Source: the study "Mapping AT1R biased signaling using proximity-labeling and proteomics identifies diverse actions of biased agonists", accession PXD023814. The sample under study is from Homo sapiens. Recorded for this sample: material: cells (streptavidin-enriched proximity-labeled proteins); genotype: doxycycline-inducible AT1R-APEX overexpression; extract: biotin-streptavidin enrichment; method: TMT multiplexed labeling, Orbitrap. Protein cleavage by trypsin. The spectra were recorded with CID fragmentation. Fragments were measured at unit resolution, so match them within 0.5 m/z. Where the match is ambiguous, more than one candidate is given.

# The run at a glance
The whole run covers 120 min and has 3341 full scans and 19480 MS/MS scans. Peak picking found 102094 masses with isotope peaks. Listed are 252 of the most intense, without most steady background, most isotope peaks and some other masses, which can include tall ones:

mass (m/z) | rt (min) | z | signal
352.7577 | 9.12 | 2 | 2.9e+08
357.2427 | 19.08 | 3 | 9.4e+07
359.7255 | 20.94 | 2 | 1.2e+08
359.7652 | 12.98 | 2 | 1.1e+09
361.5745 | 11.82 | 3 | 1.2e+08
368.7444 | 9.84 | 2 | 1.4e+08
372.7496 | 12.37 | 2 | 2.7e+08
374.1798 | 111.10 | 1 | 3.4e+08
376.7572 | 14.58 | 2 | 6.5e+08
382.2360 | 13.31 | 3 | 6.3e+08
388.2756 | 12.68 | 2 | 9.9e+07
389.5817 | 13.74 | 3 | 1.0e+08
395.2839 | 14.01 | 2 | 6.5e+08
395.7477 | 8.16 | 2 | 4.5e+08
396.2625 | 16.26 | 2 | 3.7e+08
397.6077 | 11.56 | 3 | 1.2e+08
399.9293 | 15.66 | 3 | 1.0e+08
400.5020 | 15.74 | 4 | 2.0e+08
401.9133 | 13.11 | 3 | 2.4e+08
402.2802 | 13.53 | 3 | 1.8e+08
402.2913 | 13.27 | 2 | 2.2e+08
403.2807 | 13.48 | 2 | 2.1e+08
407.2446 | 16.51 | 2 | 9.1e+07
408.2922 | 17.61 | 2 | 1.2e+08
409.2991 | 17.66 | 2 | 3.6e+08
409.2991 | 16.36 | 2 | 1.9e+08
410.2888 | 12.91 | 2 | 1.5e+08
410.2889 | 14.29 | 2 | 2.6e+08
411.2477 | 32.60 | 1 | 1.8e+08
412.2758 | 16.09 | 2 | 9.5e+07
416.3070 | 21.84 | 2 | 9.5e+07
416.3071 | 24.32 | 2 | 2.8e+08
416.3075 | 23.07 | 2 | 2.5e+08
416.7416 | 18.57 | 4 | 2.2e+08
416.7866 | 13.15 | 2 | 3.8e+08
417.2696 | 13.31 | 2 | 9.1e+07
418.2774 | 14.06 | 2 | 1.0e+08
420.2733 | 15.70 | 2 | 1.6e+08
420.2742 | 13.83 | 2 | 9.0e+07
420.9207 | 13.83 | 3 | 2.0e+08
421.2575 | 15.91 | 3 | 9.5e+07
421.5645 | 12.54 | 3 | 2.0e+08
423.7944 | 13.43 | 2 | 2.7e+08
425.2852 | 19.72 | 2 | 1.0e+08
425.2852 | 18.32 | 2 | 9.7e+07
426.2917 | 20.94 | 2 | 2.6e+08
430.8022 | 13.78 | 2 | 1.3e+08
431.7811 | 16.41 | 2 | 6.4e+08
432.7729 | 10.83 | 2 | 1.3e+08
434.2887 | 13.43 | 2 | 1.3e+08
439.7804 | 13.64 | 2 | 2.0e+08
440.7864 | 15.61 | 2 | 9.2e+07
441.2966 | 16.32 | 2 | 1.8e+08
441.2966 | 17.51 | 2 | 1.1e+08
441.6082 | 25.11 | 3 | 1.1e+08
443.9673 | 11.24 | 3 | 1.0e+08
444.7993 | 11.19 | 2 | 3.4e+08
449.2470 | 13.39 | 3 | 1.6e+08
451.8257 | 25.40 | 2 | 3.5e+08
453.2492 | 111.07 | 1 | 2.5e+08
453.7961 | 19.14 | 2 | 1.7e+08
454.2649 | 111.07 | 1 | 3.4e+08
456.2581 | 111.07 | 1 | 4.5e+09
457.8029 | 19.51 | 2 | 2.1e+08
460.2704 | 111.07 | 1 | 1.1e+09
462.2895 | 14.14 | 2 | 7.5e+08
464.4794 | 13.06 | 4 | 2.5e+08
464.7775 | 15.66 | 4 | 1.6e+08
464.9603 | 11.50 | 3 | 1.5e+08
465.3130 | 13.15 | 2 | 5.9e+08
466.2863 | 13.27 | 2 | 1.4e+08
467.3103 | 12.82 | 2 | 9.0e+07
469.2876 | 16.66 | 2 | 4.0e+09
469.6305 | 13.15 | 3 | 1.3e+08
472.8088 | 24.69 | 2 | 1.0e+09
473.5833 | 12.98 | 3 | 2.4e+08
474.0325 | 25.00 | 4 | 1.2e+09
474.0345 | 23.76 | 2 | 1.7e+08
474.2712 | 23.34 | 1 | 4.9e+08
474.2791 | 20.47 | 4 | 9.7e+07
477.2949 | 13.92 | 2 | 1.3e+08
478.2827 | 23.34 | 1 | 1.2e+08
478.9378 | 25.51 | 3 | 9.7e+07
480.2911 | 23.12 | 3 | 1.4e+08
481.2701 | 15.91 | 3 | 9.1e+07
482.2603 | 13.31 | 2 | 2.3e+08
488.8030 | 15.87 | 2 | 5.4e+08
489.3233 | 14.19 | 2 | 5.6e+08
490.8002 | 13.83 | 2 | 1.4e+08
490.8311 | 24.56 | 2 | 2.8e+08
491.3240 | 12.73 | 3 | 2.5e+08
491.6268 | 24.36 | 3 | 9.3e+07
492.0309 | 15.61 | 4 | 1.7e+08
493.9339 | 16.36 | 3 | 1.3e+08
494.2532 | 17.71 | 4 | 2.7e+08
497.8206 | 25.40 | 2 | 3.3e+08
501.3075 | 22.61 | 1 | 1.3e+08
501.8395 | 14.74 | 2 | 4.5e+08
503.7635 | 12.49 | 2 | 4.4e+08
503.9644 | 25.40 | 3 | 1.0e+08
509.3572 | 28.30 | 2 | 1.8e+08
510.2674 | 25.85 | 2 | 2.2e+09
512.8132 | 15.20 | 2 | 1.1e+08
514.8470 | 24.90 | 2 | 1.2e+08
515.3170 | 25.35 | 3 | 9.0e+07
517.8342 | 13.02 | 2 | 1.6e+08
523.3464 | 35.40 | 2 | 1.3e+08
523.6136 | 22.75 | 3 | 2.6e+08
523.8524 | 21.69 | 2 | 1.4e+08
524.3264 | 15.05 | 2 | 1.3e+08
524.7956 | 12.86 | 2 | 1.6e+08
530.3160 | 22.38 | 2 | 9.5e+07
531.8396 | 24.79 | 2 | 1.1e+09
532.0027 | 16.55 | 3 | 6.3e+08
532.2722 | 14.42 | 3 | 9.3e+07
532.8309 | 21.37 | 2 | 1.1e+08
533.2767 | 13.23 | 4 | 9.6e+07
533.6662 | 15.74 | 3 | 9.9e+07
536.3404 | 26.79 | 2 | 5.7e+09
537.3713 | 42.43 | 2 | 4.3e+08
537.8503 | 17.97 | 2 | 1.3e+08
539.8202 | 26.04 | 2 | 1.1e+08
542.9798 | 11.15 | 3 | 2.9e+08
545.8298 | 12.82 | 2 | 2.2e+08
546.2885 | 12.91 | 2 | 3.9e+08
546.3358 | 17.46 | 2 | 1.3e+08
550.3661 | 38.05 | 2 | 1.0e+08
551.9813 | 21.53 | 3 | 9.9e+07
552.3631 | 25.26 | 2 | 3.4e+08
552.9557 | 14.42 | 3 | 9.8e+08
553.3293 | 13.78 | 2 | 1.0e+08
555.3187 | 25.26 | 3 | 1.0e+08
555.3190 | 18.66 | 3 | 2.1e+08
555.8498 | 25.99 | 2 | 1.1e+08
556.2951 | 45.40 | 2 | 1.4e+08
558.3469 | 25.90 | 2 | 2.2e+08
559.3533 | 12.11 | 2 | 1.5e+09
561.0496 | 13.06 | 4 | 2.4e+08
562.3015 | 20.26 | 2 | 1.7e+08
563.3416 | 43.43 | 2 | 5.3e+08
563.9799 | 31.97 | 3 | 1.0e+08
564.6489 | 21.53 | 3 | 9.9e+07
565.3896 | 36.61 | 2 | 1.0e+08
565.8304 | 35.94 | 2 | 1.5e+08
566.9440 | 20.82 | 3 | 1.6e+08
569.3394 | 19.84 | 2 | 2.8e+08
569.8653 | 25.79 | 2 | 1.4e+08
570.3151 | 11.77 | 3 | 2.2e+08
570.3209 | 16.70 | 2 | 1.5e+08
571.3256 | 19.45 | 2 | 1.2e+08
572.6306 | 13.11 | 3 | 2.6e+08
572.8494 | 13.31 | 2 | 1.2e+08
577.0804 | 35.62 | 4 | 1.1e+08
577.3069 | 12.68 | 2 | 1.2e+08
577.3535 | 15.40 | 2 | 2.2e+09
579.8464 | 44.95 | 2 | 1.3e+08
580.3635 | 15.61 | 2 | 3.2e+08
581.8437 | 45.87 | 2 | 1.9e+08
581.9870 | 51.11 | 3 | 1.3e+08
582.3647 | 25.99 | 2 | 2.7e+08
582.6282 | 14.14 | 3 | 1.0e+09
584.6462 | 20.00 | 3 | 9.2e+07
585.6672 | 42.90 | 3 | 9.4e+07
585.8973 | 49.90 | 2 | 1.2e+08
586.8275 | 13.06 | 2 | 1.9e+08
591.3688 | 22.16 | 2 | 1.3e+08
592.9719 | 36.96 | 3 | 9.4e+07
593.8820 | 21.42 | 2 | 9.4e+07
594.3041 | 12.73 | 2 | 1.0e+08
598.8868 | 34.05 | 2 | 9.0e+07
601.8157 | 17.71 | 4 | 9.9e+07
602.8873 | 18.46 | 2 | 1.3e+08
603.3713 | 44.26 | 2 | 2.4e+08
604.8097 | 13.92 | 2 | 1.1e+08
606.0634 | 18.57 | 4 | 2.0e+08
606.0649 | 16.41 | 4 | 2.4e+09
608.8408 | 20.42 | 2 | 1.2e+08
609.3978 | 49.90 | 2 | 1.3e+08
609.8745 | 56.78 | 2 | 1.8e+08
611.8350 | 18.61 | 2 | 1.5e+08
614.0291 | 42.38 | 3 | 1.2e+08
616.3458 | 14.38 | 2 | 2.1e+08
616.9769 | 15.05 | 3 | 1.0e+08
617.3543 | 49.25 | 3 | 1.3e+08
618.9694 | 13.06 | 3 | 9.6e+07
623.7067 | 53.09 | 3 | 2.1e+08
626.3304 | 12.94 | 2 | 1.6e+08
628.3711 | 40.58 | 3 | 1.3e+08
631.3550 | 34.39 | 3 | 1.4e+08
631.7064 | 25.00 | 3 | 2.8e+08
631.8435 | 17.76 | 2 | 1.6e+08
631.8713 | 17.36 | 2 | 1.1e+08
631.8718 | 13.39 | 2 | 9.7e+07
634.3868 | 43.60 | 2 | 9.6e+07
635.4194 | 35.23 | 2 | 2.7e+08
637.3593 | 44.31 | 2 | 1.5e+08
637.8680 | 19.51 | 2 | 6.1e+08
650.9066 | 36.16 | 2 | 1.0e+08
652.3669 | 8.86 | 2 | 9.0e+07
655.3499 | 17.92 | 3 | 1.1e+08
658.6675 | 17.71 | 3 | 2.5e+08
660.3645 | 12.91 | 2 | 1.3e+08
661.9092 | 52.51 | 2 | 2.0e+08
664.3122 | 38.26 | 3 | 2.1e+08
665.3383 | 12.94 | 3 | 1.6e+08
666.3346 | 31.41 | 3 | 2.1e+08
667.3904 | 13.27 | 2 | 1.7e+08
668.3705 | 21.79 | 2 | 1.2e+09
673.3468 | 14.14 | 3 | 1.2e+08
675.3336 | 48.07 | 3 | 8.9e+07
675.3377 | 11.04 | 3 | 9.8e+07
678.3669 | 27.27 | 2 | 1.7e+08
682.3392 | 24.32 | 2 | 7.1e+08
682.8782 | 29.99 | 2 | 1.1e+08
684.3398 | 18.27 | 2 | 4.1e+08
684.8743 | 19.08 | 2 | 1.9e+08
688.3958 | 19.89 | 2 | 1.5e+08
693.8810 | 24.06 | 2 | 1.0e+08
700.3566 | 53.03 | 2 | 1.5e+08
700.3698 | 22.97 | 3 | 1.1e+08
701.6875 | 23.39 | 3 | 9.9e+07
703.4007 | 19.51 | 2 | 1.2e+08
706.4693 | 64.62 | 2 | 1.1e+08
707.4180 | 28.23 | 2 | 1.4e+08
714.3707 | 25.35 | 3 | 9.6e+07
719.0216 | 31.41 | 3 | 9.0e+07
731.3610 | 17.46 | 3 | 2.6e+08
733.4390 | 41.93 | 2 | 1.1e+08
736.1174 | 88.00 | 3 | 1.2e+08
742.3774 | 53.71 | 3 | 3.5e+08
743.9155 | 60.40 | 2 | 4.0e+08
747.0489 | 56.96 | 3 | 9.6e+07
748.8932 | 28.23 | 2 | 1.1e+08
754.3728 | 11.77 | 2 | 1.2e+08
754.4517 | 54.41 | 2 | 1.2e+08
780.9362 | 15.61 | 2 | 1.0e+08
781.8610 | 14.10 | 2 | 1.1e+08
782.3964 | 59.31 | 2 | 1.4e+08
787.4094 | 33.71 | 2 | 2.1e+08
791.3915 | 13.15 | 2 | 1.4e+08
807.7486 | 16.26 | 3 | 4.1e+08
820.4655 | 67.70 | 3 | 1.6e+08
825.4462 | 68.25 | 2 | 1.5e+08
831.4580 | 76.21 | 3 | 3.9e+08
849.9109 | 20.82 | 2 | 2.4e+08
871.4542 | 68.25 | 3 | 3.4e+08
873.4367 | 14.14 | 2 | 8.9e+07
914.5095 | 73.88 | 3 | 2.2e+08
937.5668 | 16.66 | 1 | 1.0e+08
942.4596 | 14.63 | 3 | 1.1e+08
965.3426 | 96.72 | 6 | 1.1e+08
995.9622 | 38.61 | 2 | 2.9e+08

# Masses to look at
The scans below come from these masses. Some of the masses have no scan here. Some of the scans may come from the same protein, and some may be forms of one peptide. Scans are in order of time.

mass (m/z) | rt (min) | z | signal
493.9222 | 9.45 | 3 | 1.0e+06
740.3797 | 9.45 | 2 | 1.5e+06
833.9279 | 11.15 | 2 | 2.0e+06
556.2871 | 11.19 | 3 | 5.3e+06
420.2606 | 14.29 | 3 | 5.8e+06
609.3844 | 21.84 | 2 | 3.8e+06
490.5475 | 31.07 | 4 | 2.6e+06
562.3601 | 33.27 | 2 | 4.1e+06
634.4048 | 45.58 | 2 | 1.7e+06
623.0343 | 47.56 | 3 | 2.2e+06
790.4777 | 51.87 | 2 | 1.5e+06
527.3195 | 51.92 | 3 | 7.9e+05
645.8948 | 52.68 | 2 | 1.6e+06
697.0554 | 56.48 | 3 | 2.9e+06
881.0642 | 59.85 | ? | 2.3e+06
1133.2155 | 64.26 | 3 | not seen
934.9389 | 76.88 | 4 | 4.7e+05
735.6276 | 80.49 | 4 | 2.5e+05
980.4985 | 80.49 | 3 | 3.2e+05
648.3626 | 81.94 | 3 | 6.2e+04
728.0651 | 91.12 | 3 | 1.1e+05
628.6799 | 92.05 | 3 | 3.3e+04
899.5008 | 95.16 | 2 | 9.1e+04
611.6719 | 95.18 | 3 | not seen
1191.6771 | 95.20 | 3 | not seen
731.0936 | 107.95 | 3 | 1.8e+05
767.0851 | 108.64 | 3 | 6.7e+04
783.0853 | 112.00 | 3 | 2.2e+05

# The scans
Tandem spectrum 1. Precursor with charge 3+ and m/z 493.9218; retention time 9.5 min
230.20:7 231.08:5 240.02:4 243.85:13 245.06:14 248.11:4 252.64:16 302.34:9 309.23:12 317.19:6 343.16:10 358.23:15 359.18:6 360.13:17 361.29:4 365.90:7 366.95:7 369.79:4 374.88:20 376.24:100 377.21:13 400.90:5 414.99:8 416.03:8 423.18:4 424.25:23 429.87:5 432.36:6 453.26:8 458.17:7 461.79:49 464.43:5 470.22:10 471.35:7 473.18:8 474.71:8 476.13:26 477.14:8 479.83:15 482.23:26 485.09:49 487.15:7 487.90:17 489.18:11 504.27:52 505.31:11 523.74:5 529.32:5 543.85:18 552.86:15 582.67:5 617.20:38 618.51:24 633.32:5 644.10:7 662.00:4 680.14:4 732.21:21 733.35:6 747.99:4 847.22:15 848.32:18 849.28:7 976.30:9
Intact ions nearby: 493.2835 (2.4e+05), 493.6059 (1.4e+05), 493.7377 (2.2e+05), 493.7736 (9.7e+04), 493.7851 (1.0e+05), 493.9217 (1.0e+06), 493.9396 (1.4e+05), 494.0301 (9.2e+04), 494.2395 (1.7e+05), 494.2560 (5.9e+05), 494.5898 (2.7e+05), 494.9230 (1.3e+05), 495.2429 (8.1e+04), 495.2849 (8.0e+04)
Fragment matches: y1 = 376.24; y2 = 504.27; y2++ = 252.64; y3 = 633.32; y3++ = 317.19; y4++ = 374.88; y5++ = 432.36; b2 = 489.18; b3 = 617.20; b4 = 732.21; b5 = 847.22; b5++ = 424.25; b6 = 976.30; b6-H2O++ = 479.83; b7-H2O++ = 543.85; b1 or y1-H2O = 358.23; b7++ or y7-H2O++ = 552.86; y1 iso1 = 377.21; y2 iso1 = 505.31; b4 iso1 = 733.35
Candidates:
* [+229.1629]-QMQDDEQK[+229.1629]	99%
From: Paralemmin-1 (PALM, O75781)

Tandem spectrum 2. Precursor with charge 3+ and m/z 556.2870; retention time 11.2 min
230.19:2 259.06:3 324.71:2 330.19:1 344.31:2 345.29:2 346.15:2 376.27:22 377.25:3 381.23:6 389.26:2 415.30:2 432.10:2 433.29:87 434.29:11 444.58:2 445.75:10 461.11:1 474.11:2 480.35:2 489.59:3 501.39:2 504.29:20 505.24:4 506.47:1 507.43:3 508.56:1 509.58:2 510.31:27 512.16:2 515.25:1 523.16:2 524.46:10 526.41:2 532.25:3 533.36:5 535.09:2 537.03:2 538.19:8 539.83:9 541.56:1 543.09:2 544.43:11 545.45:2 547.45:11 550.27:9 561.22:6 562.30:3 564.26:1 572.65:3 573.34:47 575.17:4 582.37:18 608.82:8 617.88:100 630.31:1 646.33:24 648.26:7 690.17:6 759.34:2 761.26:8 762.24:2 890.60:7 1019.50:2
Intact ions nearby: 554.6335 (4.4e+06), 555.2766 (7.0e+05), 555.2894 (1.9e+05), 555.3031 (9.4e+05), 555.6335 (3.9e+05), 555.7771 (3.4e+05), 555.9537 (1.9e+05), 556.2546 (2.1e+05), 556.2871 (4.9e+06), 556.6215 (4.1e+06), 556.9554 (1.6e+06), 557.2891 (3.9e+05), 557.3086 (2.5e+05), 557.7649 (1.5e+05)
Fragment matches: y1 = 376.27; y2 = 433.29; y3 = 504.29; y4 = 561.22; y5 = 648.26; y9++ = 524.46; b3 = 532.25; b5 = 690.17; b6 = 761.26; b6++ = 381.23; b7++ = 445.75; b8++ = 510.31; b10++ = 582.37; b11++ = 617.88; b12++ = 646.33; y2-H2O = 415.30; b8-H2O++ = 501.39; b10-H2O++ = 573.34; b11-H2O++ = 608.82; parent-H2O+++ = 550.27; y1 iso1 = 377.25; y2 iso1 = 434.29; y3 iso1 = 505.24; y4 iso1 = 562.30; b6 iso1 = 762.24
Candidates:
* [+229.1629]-C[+57.0215]AASAAEESGAGK[+229.1629]	99%
From: SH2 domain-containing adapter protein B (SHB, Q15464)

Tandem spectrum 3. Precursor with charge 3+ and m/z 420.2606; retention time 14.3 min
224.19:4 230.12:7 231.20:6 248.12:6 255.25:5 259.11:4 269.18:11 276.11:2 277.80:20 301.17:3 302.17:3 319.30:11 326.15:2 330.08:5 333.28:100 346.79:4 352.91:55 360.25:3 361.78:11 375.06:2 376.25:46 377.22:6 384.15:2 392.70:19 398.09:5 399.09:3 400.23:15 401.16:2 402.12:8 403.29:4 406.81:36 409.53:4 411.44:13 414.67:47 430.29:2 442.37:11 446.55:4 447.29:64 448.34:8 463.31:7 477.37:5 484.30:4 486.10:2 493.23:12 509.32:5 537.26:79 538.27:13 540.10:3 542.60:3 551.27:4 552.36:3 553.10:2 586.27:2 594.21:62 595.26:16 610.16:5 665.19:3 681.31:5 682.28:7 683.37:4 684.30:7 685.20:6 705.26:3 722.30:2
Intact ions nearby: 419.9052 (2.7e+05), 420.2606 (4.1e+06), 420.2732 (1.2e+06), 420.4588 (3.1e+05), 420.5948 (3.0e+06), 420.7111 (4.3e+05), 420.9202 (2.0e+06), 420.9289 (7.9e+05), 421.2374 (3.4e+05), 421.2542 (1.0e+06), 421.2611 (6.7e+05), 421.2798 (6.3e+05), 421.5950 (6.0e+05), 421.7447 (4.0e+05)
Fragment matches: y1 = 376.25; y2 = 447.29; y3 = 594.21; y4++ = 361.78; b1 = 301.17; b2 = 400.23; b3 = 537.26; b3++ = 269.18; b4++ = 333.28; b5++ = 406.81; b6++ = 442.37; a3 = 509.32; y1 iso1 = 377.22; b2 iso1 = 401.16; y2 iso1 = 448.34; b3 iso1 = 538.27; y3 iso1 = 595.26
Candidates:
* [+229.1629]-AVHQFAK[+229.1629]	99%
From: Ephrin type-A receptor 7 (EPHA7, Q15375)

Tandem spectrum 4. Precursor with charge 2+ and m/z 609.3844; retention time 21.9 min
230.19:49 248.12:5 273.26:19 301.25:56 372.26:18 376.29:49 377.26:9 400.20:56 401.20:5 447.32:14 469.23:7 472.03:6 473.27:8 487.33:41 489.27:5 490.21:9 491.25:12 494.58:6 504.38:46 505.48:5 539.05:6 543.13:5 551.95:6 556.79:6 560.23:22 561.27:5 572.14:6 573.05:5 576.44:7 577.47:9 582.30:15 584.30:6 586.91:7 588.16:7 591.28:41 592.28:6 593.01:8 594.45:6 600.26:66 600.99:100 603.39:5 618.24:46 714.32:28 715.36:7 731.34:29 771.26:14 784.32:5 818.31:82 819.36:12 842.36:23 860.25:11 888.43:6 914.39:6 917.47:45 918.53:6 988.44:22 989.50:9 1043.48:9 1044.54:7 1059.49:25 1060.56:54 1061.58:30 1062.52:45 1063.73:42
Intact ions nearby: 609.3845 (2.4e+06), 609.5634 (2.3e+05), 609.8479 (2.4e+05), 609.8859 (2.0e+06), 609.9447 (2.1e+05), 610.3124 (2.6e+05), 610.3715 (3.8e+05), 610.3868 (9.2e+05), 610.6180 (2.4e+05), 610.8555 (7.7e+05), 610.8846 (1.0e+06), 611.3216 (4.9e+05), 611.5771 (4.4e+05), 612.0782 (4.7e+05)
Fragment matches: y1 = 376.29; y2 = 447.32; y3 = 504.38; y4 = 618.24; y5 = 731.34; y6 = 818.31; y7 = 917.47; b1 = 301.25; b2 = 400.20; b3 = 487.33; b5 = 714.32; b6 = 771.26; b7 = 842.36; b3-H2O = 469.23; b4-H2O = 582.30; a1 = 273.26; a2 = 372.26; y1 iso1 = 377.26; b2 iso1 = 401.20; y3 iso1 = 505.48; b5 iso1 = 715.36; y6 iso1 = 819.36; y7 iso1 = 918.53
Candidates:
* [+229.1629]-AVSLNGAK[+229.1629]	99%
From: Filamin-A (FLNA, P21333)

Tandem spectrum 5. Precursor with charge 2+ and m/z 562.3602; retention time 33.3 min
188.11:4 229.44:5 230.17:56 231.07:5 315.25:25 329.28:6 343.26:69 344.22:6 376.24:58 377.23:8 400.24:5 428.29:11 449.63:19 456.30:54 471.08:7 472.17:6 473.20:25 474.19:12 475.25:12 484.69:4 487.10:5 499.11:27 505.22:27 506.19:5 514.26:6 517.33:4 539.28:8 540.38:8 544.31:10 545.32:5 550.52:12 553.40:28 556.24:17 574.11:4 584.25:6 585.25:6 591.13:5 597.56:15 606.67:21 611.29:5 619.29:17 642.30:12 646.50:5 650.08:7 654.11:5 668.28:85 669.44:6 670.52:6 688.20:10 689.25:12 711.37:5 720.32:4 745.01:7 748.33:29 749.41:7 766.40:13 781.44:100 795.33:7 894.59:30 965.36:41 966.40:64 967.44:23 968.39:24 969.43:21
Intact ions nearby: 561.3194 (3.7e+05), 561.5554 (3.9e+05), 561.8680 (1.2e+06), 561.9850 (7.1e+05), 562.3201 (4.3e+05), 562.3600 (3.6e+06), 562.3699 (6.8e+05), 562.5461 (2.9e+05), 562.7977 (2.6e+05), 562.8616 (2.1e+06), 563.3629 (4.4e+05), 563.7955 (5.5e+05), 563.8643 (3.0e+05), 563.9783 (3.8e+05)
Fragment matches: y5 = 611.29; y6 = 668.28; y7 = 781.44; b1 = 343.26; b2 = 456.30; a1 = 315.25; a2 = 428.29; parent-H2O++ = 553.40; y6 iso1 = 669.44
Candidates:
* [+229.1629]-LLGVHSLR	40%
From: Phosphatidylinositol 4-phosphate 5-kinase-like protein 1 (PIP5KL1, Q5T9C9), if the peptide is right

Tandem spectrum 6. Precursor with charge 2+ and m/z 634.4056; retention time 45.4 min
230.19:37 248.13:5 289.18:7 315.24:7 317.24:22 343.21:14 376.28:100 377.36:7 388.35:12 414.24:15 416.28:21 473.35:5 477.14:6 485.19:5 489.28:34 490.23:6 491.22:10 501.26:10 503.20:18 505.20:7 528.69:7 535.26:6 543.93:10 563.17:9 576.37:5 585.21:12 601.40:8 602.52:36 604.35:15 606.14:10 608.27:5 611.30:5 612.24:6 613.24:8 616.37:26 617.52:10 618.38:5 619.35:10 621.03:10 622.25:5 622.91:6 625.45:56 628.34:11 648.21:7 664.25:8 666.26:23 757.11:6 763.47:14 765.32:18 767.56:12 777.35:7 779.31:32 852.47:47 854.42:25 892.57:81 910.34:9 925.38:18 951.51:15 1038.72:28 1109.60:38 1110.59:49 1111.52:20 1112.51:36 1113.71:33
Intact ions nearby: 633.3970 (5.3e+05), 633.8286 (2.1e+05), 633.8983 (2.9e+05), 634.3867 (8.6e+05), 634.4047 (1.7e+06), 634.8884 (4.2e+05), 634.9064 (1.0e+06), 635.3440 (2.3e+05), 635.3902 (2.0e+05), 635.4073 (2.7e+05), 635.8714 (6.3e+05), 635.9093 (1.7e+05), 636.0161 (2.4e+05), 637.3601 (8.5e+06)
Fragment matches: y1 = 376.28; y2 = 489.28; y3 = 602.52; y4 = 765.32; y5 = 852.47; y6 = 951.51; b1 = 317.24; b2 = 416.28; b3 = 503.20; b4 = 666.26; b5 = 779.31; b6 = 892.57; b3-H2O = 485.19; b4-H2O = 648.21; a1 = 289.18; a2 = 388.35; parent-H2O++ = 625.45; y1 iso1 = 377.36; y2 iso1 = 490.23
Candidates:
* [+229.1629]-SVSYLLK[+229.1629]	99%
From: Filamin-A (FLNA, P21333)

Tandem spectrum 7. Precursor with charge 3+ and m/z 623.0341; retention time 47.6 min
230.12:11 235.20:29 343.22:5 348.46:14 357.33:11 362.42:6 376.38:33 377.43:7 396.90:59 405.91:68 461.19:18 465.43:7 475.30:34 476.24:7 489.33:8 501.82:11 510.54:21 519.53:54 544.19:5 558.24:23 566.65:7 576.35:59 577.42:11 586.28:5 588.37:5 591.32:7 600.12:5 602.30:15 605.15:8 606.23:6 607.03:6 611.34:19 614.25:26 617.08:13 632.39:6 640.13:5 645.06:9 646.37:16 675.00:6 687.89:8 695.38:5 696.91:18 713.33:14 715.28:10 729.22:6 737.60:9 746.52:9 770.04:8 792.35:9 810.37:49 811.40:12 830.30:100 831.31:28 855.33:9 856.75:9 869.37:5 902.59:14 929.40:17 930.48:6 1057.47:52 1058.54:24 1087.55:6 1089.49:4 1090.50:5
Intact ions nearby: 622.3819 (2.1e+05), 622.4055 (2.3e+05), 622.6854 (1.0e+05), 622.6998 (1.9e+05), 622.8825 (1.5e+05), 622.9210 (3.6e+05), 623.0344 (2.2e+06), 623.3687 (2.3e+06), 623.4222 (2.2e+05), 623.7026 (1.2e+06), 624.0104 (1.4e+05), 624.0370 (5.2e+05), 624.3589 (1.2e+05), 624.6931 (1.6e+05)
Fragment matches: y1 = 376.38; y2 = 475.30; y3 = 576.35; y4 = 713.33; y4++ = 357.33; y5 = 810.37; y5++ = 405.91; y7++ = 519.53; y11++ = 770.04; b2 = 489.33; b3 = 602.30; b4 = 715.28; b5 = 830.30; b6 = 929.40; b6++ = 465.43; b7 = 1057.47; b9++ = 646.37; b10++ = 696.91; b11++ = 746.52; y3-H2O = 558.24; y4-H2O = 695.38; y5-H2O = 792.35; b10-H2O++ = 687.89; parent-H2O+++ = 617.08; y1 iso1 = 377.43; y2 iso1 = 476.24; y3 iso1 = 577.42; y5 iso1 = 811.40; b5 iso1 = 831.31; b6 iso1 = 930.48; b7 iso1 = 1058.54
Candidates:
* [+229.1629]-VC[+57.0215]LLDVQPHTVK[+229.1629]	99%
From: MAGUK p55 subfamily member 7 (MPP7, Q5T2T1)

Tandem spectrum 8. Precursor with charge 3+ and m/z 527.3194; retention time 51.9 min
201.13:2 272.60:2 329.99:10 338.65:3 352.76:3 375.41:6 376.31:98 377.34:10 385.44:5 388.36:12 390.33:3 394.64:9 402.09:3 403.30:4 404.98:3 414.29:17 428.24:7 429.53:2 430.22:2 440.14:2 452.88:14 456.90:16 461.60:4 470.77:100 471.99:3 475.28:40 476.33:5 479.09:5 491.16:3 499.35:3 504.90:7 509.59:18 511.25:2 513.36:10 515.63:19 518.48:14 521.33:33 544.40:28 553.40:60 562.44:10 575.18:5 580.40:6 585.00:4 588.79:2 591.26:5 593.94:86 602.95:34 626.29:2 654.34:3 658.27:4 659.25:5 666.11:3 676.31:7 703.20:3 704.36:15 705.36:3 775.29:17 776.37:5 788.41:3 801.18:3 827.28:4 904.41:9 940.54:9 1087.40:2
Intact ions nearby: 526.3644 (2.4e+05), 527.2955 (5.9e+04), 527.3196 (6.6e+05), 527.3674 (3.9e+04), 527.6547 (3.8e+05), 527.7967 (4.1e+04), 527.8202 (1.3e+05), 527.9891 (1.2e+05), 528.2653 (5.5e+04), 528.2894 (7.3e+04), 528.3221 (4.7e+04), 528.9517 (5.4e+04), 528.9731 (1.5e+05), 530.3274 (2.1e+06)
Fragment matches: y1 = 376.31; y2 = 475.28; y3 = 562.44; y4 = 676.31; y5++ = 403.30; b3 = 591.26; b4 = 704.36; b5 = 775.29; b5++ = 388.36; b6 = 904.41; b6++ = 452.88; b7++ = 509.59; b8++ = 553.40; b9++ = 602.95; y4-H2O = 658.27; b9-H2O++ = 593.94; y5-NH3++ or y5-H2O++ = 394.64; b8-H2O++ or y3-H2O = 544.40; parent-H2O+++ = 521.33; y1 iso1 = 377.34; y2 iso1 = 476.33; b4 iso1 = 705.36; b5 iso1 = 776.37
Candidates:
* [+229.1629]-TLFLAENSVK[+229.1629]	99%
From: Protein sidekick-2 (SDK2, Q58EX2)

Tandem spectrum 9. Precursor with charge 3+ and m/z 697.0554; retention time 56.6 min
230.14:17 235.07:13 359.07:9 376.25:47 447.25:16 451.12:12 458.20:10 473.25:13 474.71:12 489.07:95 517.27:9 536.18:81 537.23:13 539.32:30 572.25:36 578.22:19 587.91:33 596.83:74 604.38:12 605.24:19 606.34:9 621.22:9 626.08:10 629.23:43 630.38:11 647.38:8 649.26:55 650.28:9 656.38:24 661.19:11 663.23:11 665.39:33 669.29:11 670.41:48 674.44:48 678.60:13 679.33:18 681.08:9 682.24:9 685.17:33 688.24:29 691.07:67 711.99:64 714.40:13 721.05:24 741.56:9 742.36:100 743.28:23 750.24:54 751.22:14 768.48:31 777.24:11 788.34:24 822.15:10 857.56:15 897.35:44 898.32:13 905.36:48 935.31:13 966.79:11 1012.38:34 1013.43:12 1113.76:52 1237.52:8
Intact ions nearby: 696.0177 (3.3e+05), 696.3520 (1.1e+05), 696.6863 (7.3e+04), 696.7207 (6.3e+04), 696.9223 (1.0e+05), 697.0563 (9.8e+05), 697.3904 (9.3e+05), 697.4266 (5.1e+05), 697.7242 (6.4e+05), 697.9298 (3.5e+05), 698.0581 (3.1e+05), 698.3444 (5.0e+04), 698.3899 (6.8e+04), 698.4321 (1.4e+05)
Fragment matches: y1 = 376.25; y2 = 536.18; y3 = 649.26; y4 = 750.24; y5 = 897.35; y6 = 1012.38; y8++ = 626.08; y9++ = 674.44; y11++ = 788.34; b4 = 629.23; b5 = 742.36; b7++ = 489.07; b8++ = 539.32; b9++ = 596.83; b10++ = 670.41; b11++ = 721.05; b12++ = 777.24; b13++ = 857.56; b9-H2O++ = 587.91; b11-H2O++ = 711.99; b12-H2O++ = 768.48; a5 = 714.40; parent-H2O+++ = 691.07; y2 iso1 = 537.23; b4 iso1 = 630.38; y3 iso1 = 650.28; b5 iso1 = 743.28; y4 iso1 = 751.22; y5 iso1 = 898.32; y6 iso1 = 1013.43
Candidates:
* [+229.1629]-ALTNLPHTDFTLC[+57.0215]K[+229.1629]	99%
From: Eukaryotic translation initiation factor 3 subunit K (EIF3K, Q9UBQ5)

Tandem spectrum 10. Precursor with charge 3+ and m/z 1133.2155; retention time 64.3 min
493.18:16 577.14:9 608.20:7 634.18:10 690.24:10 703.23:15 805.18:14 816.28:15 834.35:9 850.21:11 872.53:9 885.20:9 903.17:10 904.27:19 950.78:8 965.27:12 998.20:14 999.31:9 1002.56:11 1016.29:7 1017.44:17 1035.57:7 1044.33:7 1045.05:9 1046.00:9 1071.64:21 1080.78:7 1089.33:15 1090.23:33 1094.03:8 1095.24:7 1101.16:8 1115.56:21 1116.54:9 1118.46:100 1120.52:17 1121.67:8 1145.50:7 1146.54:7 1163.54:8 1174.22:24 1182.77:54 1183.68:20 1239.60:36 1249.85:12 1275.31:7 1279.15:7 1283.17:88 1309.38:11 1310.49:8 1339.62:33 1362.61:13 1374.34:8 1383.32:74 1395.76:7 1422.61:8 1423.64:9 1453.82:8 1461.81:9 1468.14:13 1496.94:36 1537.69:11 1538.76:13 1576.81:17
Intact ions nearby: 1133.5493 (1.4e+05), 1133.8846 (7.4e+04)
Fragment matches: y4 = 493.18; y5 = 608.20; y7 = 850.21; y8 = 965.27; y11 = 1309.38; y12 = 1422.61; y13 = 1537.69; y18++ = 1118.46; y19++ = 1182.77; y20++ = 1239.60; y22++ = 1339.62; y25++ = 1468.14; b7 = 634.18; b9 = 834.35; b12 = 1163.54; b19++ = 1045.05; b25++ = 1395.76; b9-H2O = 816.28; b12-H2O = 1145.50; b16-H2O++ = 872.53; b8-H2O or b15++ = 703.23; y11 iso1 = 1310.49
Candidates:
* DAGYGGLSLSIEGPSK[+229.1629]VDINTEDLEDGTC[+57.0215]R	99%
From: Filamin-A (FLNA, P21333)

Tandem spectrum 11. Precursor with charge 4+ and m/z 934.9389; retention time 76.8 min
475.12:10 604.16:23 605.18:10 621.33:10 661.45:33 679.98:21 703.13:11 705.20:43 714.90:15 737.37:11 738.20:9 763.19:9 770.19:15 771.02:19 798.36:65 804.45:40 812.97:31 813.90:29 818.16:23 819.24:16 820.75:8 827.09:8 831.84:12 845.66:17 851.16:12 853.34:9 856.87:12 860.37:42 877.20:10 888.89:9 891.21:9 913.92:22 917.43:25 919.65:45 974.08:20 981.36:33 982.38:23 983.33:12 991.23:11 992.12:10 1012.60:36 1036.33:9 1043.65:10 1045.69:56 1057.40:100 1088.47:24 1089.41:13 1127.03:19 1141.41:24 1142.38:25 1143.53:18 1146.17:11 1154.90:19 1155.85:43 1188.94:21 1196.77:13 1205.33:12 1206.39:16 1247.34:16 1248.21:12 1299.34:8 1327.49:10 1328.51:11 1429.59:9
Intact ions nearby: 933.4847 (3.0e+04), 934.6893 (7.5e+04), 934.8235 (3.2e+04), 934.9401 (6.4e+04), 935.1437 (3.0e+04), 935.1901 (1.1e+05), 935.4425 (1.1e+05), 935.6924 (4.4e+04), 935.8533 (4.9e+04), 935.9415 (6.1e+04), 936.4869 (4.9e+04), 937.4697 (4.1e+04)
Fragment matches: y4 = 475.12; y5 = 604.16; y6 = 703.13; y7 = 818.16; y8 = 981.36; y9 = 1141.41; y10 = 1327.49; y11++ = 714.90; y13++ = 812.97; b11++ = 827.09; b14++ = 991.23; b17++ = 1154.90; b18++ = 1205.33; y5 iso1 = 605.18; y8 iso1 = 982.38
Candidates:
* [+229.1629]-SMLLNYQHHWIVDNMPVTWC[+57.0215]YDVEDGQR with an M+1 precursor	45%
* [+229.1629]-SMLLN[+0.9840]YQHHWIVDNMPVTWC[+57.0215]YDVEDGQR	20%
* [+229.1629]-SMLLNYQHHWIVDN[+0.9840]MPVTWC[+57.0215]YDVEDGQR	15%
* [+229.1629]-SMLLNYQ[+0.9840]HHWIVDNMPVTWC[+57.0215]YDVEDGQR	5%
From: Transmembrane 9 superfamily member 2 (TM9SF2, Q99805)

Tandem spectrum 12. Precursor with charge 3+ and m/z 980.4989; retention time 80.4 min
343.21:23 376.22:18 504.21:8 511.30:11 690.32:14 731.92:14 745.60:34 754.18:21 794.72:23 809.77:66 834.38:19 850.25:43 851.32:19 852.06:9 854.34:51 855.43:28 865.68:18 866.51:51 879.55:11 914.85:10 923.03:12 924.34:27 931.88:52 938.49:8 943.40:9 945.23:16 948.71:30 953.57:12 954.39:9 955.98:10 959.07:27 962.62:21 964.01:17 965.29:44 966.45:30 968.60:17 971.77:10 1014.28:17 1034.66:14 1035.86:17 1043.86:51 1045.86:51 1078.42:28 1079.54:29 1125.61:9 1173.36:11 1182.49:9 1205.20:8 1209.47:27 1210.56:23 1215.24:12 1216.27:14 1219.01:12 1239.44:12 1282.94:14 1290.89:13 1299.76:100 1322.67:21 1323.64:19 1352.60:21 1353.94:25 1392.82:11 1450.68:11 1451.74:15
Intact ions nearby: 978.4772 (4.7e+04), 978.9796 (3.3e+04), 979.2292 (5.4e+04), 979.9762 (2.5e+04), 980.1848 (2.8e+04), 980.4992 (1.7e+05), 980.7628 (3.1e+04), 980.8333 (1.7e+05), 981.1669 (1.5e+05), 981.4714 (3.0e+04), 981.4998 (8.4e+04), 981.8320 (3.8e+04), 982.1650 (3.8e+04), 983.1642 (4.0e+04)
Fragment matches: y1 = 376.22; y2 = 504.21; y3 = 690.32; y4 = 850.25; y5 = 965.29; y6 = 1078.42; y7 = 1209.47; y8 = 1322.67; y9 = 1450.68; y10++ = 794.72; y12++ = 879.55; y13++ = 914.85; y15++ = 1043.86; y18++ = 1215.24; b1 = 343.21; b3 = 511.30; b6 = 854.34; b7 = 1014.28; b9 = 1182.49; b10 = 1239.44; b11 = 1352.60; b12++ = 745.60; b13++ = 809.77; b15++ = 931.88; b17++ = 1045.86; b18++ = 1125.61; b19++ = 1219.01; b20++ = 1282.94; y4 iso1 = 851.32; b6 iso1 = 855.43; y5 iso1 = 966.45; y7 iso1 = 1210.56; y8 iso1 = 1323.64
Candidates:
* [+229.1629]-LPAPMDC[+57.0215]PAGLHQLMLDC[+57.0215]WQK[+229.1629]	99%
From: Ephrin type-A receptor 7 (EPHA7, Q15375)

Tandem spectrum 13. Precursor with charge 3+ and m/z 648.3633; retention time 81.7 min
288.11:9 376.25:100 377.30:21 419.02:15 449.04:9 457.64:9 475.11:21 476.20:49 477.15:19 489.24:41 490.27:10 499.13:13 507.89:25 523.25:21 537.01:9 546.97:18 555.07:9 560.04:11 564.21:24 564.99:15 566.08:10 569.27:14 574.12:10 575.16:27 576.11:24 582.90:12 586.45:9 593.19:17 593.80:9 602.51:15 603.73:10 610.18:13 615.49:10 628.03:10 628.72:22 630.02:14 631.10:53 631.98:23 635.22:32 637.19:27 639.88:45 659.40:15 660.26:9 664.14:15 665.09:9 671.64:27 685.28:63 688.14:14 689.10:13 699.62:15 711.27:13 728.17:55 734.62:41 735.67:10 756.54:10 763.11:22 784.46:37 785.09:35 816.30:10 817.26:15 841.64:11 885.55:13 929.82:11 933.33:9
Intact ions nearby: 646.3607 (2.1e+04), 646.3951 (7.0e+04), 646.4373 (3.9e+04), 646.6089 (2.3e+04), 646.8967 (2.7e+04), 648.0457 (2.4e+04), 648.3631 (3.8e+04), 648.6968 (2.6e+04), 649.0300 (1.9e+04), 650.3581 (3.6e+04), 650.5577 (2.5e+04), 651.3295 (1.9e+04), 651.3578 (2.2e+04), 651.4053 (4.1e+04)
Fragment matches: y2 = 288.11; y4 = 476.20; y5 = 575.16; b7++ = 507.89; b8++ = 564.21; b10++ = 685.28; b11++ = 734.62; b12++ = 763.11; y4 iso1 = 477.15
Candidates:
* [+229.1629]-HDGQFTVIQLVGMLR	95%
From: Ephrin type-A receptor 7 (EPHA7, Q15375)

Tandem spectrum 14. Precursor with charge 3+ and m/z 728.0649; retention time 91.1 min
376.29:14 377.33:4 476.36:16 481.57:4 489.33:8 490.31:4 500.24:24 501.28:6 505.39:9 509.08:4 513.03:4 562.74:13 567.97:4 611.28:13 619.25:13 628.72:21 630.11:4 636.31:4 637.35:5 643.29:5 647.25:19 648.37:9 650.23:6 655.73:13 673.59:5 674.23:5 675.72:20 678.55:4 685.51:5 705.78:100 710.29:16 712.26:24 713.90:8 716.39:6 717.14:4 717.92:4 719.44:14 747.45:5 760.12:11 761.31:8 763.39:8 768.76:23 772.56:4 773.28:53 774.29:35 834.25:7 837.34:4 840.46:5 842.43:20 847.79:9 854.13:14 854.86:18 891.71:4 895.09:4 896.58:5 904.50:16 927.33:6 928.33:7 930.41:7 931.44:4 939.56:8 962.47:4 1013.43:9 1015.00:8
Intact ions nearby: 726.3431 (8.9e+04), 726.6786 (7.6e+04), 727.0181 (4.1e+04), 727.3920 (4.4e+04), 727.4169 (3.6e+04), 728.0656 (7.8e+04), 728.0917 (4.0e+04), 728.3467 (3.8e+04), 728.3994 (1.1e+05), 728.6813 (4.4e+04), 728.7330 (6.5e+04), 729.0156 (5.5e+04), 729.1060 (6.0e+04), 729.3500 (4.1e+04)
Fragment matches: y4 = 500.24; y5 = 647.25; y8 = 930.41; y11++ = 628.72; y13++ = 705.78; b4 = 674.23; b5 = 773.28; b7 = 927.33; b11++ = 655.73; b12++ = 712.26; b13++ = 768.76; y11-H2O++ = 619.25; b14++ or a6 = 842.43; y4 iso1 = 501.28; y5 iso1 = 648.37; y8 iso1 = 931.44
Candidates:
* [+229.1629]-TLDDVPGPPMGILFPEVR	90%
From: Protein sidekick-2 (SDK2, Q58EX2)

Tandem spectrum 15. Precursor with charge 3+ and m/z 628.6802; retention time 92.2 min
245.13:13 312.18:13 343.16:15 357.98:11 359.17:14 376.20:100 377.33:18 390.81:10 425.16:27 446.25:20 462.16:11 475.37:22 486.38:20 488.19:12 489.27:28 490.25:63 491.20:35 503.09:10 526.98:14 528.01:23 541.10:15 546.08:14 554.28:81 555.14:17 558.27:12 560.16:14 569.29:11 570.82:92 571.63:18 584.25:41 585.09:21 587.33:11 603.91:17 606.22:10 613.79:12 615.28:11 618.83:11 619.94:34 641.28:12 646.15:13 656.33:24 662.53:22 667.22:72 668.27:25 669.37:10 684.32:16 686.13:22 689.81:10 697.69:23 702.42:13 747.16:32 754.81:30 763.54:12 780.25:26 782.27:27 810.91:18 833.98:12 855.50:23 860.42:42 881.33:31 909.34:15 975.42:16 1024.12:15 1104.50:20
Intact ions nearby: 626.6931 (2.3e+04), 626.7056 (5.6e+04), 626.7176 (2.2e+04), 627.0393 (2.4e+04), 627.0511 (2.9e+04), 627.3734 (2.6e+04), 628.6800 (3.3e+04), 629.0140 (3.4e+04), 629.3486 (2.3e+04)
Fragment matches: y2 = 312.18; y3 = 425.16; y4 = 554.28; y5 = 667.22; y6 = 780.25; y6++ = 390.81; y7 = 909.34; y11++ = 697.69; b1 = 343.16; b2 = 490.25; b3 = 587.33; b4 = 747.16; b5 = 860.42; b6 = 975.42; b6++ = 488.19; b7 = 1104.50; b12++ = 855.50; a2 = 462.16; y9++ or b3-H2O = 569.29; y4 iso1 = 555.14; y5 iso1 = 668.27
Candidates:
* [+229.1629]-IFPC[+57.0215]LDELLEIHR	99%
From: Rho guanine nucleotide exchange factor 28 (ARHGEF28, Q8N1W1)

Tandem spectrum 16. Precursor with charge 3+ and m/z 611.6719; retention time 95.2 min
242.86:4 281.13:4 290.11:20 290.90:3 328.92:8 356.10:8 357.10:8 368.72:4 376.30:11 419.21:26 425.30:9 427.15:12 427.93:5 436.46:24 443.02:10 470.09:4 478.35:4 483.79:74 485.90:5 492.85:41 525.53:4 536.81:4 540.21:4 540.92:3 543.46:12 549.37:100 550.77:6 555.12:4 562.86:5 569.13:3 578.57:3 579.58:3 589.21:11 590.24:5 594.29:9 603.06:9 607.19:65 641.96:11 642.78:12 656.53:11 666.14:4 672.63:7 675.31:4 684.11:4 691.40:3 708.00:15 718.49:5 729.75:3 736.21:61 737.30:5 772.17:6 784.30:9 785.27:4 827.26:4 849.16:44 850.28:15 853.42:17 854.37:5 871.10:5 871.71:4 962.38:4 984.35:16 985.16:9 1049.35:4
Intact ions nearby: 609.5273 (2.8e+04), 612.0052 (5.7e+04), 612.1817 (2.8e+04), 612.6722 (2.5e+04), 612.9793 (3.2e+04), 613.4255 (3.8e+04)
Fragment matches: y2 = 290.11; y3 = 419.21; y5 = 607.19; y6 = 736.21; y7 = 849.16; y7++ = 425.30; y8 = 962.38; y9 = 1049.35; b3 = 543.46; b4 = 656.53; b5 = 784.30; b6++ = 436.46; b7 = 984.35; b7++ = 492.85; b8++ = 549.37; b10++ = 642.78; b11++ = 708.00; b6-H2O = 853.42; b7-H2O++ = 483.79; y10++ or y5-H2O = 589.21; y6 iso1 = 737.30; b5 iso1 = 785.27; y7 iso1 = 850.28; b7 iso1 = 985.16
Candidates:
* [+229.1629]-SILLQSLIEGMEDR	99%
From: Zinc finger FYVE domain-containing protein 16 (ZFYVE16, Q7Z3T8)

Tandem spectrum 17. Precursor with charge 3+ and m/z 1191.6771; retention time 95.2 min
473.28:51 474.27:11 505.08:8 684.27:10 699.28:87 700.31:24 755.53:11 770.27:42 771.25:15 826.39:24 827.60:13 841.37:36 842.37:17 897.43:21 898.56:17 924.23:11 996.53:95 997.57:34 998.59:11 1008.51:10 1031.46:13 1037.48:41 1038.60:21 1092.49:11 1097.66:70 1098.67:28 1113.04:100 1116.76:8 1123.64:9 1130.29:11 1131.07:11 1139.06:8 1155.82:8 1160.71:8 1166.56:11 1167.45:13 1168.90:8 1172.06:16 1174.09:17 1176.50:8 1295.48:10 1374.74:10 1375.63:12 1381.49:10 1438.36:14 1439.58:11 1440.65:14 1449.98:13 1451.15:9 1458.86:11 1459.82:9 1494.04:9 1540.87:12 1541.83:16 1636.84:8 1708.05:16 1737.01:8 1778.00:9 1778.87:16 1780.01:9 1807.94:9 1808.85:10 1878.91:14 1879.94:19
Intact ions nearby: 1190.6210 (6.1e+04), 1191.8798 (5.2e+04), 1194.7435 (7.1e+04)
Fragment matches: y2 = 473.28; y4 = 699.28; y5 = 770.27; y6 = 841.37; y8 = 1037.48; y9 = 1166.56; y10 = 1295.48; y26++ = 1374.74; y33++ = 1636.84; b6 = 684.27; b8 = 826.39; b9 = 897.43; b10 = 996.53; b11 = 1097.66; b12-H2O = 1176.50; b32-H2O++ = 1541.83; y2 iso1 = 474.27; y4 iso1 = 700.31; y5 iso1 = 771.25; y6 iso1 = 842.37; b10 iso1 = 997.57; y8 iso1 = 1038.60; b11 iso1 = 1098.67
Candidates:
* [+229.1629]-AVAAAAAAAVTPAAIAAATTTLAQEEPVAAPEPK[+229.1629]	90%
From: Serine/arginine repetitive matrix protein 1 (SRRM1, Q8IYB3)

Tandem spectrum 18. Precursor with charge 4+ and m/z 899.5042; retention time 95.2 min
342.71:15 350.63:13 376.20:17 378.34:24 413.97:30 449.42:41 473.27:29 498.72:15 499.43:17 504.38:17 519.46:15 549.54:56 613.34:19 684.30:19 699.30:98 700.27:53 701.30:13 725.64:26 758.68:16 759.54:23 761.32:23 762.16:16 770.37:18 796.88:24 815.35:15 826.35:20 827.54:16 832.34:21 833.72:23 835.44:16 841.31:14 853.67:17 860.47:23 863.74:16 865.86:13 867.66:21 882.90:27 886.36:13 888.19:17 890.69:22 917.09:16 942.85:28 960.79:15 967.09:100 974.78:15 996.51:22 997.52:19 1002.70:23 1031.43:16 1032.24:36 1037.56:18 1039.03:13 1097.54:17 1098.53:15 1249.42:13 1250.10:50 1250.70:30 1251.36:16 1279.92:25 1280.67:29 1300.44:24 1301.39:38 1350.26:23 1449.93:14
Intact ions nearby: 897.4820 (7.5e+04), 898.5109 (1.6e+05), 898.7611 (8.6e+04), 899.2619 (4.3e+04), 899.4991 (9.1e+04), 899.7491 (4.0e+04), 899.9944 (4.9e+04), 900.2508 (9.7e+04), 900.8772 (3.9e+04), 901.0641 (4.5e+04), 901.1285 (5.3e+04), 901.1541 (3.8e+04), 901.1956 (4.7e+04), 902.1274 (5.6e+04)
Relative to scan 17, the neutral mass is about 21.98 Da heavier. The peaks in common include scan 17's b8, b10, b11, y2, y4, y5, y6 and y8.
Fragment matches: y1 = 376.20; y2 = 473.27; y4 = 699.30; y5 = 770.37; y6 = 841.31; y8 = 1037.56; y8++ = 519.46; y16++ = 967.09; y17++ = 1002.70; y23++ = 1250.10; y24++ = 1300.44; b5 = 613.34; b6 = 684.30; b8 = 826.35; b9++ = 449.42; b10 = 996.51; b11 = 1097.54; b11++ = 549.54; b15 = 1449.93; b17++ = 796.88; b18++ = 832.34; b19++ = 882.90; b26++ = 1279.92; b21-H2O++ = 974.78; y4 iso1 = 700.27; b11 iso1 = 1098.53
Candidates:
* [+229.1629]-AVAAAAAAAVTPAAIAAATTTLAQEEPVAAPEPK[+229.1629] with a sodium ion in place of a proton (+21.982 Da) (unlocalised)	90%
From: Serine/arginine repetitive matrix protein 1 (SRRM1, Q8IYB3)

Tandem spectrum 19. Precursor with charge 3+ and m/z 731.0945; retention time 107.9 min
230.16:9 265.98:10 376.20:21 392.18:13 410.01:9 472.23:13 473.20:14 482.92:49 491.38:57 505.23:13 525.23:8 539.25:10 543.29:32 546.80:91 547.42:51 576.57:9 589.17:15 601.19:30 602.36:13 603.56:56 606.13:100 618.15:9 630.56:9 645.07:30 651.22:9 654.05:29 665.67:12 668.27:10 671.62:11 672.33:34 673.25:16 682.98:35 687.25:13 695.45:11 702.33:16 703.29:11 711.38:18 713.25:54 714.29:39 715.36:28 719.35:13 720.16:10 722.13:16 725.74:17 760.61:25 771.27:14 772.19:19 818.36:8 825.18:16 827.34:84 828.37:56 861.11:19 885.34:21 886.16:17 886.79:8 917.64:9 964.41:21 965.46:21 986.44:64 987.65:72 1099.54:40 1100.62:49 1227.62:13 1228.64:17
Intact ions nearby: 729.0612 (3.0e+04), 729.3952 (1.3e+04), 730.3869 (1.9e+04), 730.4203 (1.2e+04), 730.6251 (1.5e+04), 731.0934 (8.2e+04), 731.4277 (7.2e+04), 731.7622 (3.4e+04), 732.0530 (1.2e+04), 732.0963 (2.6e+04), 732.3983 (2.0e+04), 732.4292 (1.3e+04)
Fragment matches: y5 = 543.29; y6 = 672.33; y7 = 771.27; y8 = 885.34; y9 = 986.44; y10 = 1099.54; y11 = 1227.62; y12++ = 682.98; b3 = 601.19; b5 = 827.34; b6 = 964.41; b6++ = 482.92; b7++ = 546.80; b8++ = 603.56; b9++ = 654.05; b10++ = 711.38; b11++ = 760.61; b12++ = 825.18; y5-H2O = 525.23; y4 or b2 = 472.23; b3 iso1 = 602.36; y6 iso1 = 673.25; b5 iso1 = 828.37
Candidates:
* [+229.1629]-LEEIIHQITNVEALIAR	99%
From: Rab3 GTPase-activating protein catalytic subunit (RAB3GAP1, Q15042)

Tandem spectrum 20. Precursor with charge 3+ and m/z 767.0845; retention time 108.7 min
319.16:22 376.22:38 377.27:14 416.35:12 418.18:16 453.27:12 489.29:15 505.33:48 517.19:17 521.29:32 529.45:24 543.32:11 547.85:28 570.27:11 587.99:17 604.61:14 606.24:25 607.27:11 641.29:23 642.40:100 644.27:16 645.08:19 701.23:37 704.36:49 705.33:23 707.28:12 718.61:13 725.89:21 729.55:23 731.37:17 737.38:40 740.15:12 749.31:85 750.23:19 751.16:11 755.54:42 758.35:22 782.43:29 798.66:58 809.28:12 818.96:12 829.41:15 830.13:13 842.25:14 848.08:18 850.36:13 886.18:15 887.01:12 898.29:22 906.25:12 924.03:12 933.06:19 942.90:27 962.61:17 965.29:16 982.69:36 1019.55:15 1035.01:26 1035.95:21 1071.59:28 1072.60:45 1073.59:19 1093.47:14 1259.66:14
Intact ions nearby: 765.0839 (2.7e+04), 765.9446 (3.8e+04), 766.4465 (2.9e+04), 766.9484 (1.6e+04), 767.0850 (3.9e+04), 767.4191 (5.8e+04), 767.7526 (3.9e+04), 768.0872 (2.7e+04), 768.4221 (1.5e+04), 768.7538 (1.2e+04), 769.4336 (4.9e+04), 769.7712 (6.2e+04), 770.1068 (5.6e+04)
Fragment matches: y1 = 376.22; y2 = 489.29; y4 = 704.36; y7 = 1019.55; y11++ = 729.55; y13++ = 829.41; y14++ = 886.18; y15++ = 942.90; b1 = 416.35; b2 = 529.45; b3 = 642.40; b12++ = 798.66; b15++ = 962.61; b13++ or b5 = 842.25; b14++ or y6 = 906.25; y4 iso1 = 705.33
Candidates:
* [+229.1629]-WLLAEMLGDLSDSQLK[+229.1629], carrying a sodium ion in place of a proton (+21.982 Da) at an undetermined site	90%
From: Eukaryotic translation initiation factor 3 subunit K (EIF3K, Q9UBQ5)

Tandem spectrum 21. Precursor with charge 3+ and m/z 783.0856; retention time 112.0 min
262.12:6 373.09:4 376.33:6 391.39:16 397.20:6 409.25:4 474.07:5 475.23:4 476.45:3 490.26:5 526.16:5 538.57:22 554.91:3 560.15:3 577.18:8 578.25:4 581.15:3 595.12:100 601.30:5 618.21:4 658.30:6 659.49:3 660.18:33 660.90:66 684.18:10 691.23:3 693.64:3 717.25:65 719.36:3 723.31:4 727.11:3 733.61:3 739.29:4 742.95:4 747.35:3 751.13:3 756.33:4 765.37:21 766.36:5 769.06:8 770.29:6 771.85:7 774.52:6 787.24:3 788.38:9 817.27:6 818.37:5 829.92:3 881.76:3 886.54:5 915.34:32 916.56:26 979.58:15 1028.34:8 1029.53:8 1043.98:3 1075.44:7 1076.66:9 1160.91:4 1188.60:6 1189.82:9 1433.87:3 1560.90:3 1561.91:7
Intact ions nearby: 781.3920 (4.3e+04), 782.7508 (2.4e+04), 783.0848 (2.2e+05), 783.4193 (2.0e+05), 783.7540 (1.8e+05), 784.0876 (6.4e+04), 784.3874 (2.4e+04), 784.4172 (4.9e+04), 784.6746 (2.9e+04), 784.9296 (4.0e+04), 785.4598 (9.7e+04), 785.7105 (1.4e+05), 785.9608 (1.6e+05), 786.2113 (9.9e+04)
Fragment matches: y2 = 262.12; y3 = 391.39; y4 = 577.18; y6 = 787.24; y7 = 915.34; y8 = 1028.34; b2 = 490.26; b5 = 817.27; b7 = 1075.44; b7++ = 538.57; b8 = 1188.60; b8++ = 595.12; b9++ = 660.18; b10++ = 717.25; b11 = 1560.90; y3-H2O = 373.09; y4-NH3 = 560.15; b11-H2O++ = 771.85
Candidates:
* [+229.1629]-LFPMVEEIMLQPLWESR	90%
From: High affinity cGMP-specific 3',5'-cyclic phosphodiesterase 9A (PDE9A, O76083)

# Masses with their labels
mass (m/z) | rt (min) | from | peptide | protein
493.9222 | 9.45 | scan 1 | [+229.1629]-QMQDDEQK[+229.1629] | PALM
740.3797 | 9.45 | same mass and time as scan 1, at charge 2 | [+229.1629]-QMQDDEQK[+229.1629] | PALM
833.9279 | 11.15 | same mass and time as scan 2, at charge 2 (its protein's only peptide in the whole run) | [+229.1629]-C[+57.0215]AASAAEESGAGK[+229.1629] | SHB (rests on one peptide)
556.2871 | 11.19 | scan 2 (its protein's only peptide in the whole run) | [+229.1629]-C[+57.0215]AASAAEESGAGK[+229.1629] | SHB (rests on one peptide)
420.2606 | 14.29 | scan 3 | [+229.1629]-AVHQFAK[+229.1629] | EPHA7
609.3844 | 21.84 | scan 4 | [+229.1629]-AVSLNGAK[+229.1629] | FLNA
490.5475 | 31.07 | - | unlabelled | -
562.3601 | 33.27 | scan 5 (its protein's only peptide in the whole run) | [+229.1629]-LLGVHSLR (only a guess) | PIP5KL1, if the peptide is right (rests on one peptide)
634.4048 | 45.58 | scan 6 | [+229.1629]-SVSYLLK[+229.1629] | FLNA
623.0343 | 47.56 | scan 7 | [+229.1629]-VC[+57.0215]LLDVQPHTVK[+229.1629] | MPP7
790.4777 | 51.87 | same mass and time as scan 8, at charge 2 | [+229.1629]-TLFLAENSVK[+229.1629] | SDK2
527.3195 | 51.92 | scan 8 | [+229.1629]-TLFLAENSVK[+229.1629] | SDK2
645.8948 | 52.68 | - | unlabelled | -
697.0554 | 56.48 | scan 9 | [+229.1629]-ALTNLPHTDFTLC[+57.0215]K[+229.1629] | EIF3K
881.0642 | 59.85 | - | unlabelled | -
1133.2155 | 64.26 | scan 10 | DAGYGGLSLSIEGPSK[+229.1629]VDINTEDLEDGTC[+57.0215]R | FLNA
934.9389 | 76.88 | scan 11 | [+229.1629]-SMLLNYQHHWIVDNMPVTWC[+57.0215]YDVEDGQR with an M+1 precursor (modification uncertain) | TM9SF2
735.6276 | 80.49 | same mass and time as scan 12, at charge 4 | [+229.1629]-LPAPMDC[+57.0215]PAGLHQLMLDC[+57.0215]WQK[+229.1629] | EPHA7
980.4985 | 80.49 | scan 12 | [+229.1629]-LPAPMDC[+57.0215]PAGLHQLMLDC[+57.0215]WQK[+229.1629] | EPHA7
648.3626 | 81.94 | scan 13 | [+229.1629]-HDGQFTVIQLVGMLR | EPHA7
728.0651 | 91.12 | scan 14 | [+229.1629]-TLDDVPGPPMGILFPEVR | SDK2
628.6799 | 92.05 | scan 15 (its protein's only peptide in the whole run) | [+229.1629]-IFPC[+57.0215]LDELLEIHR | ARHGEF28 (rests on one peptide)
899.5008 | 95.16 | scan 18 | [+229.1629]-AVAAAAAAAVTPAAIAAATTTLAQEEPVAAPEPK[+229.1629] and a sodium ion in place of a proton (+21.982 Da), position not fixed by the fragments | SRRM1
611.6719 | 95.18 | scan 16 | [+229.1629]-SILLQSLIEGMEDR | ZFYVE16
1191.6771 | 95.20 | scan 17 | [+229.1629]-AVAAAAAAAVTPAAIAAATTTLAQEEPVAAPEPK[+229.1629] | SRRM1
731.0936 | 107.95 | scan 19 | [+229.1629]-LEEIIHQITNVEALIAR | RAB3GAP1
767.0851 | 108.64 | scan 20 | [+229.1629]-WLLAEMLGDLSDSQLK[+229.1629], carrying a sodium ion in place of a proton (+21.982 Da) at an undetermined site | EIF3K
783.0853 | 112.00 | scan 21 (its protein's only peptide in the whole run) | [+229.1629]-LFPMVEEIMLQPLWESR | PDE9A (rests on one peptide)

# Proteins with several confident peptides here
- Scans 3, 12 and 13: 3 peptides of Ephrin type-A receptor 7 (EPHA7, Q15375). These scans cover residues 620-626, 726-740 and 855-875 of its 998 residues.
- Scans 4, 6 and 10: 3 peptides of Filamin-A (FLNA, P21333). These scans cover residues 2074-2103, 2354-2361 and 2615-2621 of its 2647 residues.
- Scans 8 and 14: 2 peptides of Protein sidekick-2 (SDK2, Q58EX2). These scans cover residues 1296-1313 and 1677-1686 of its 2172 residues.
- Scans 9 and 20: 2 peptides of Eukaryotic translation initiation factor 3 subunit K (EIF3K, Q9UBQ5). These scans cover residues 73-86 and 156-171 of its 218 residues.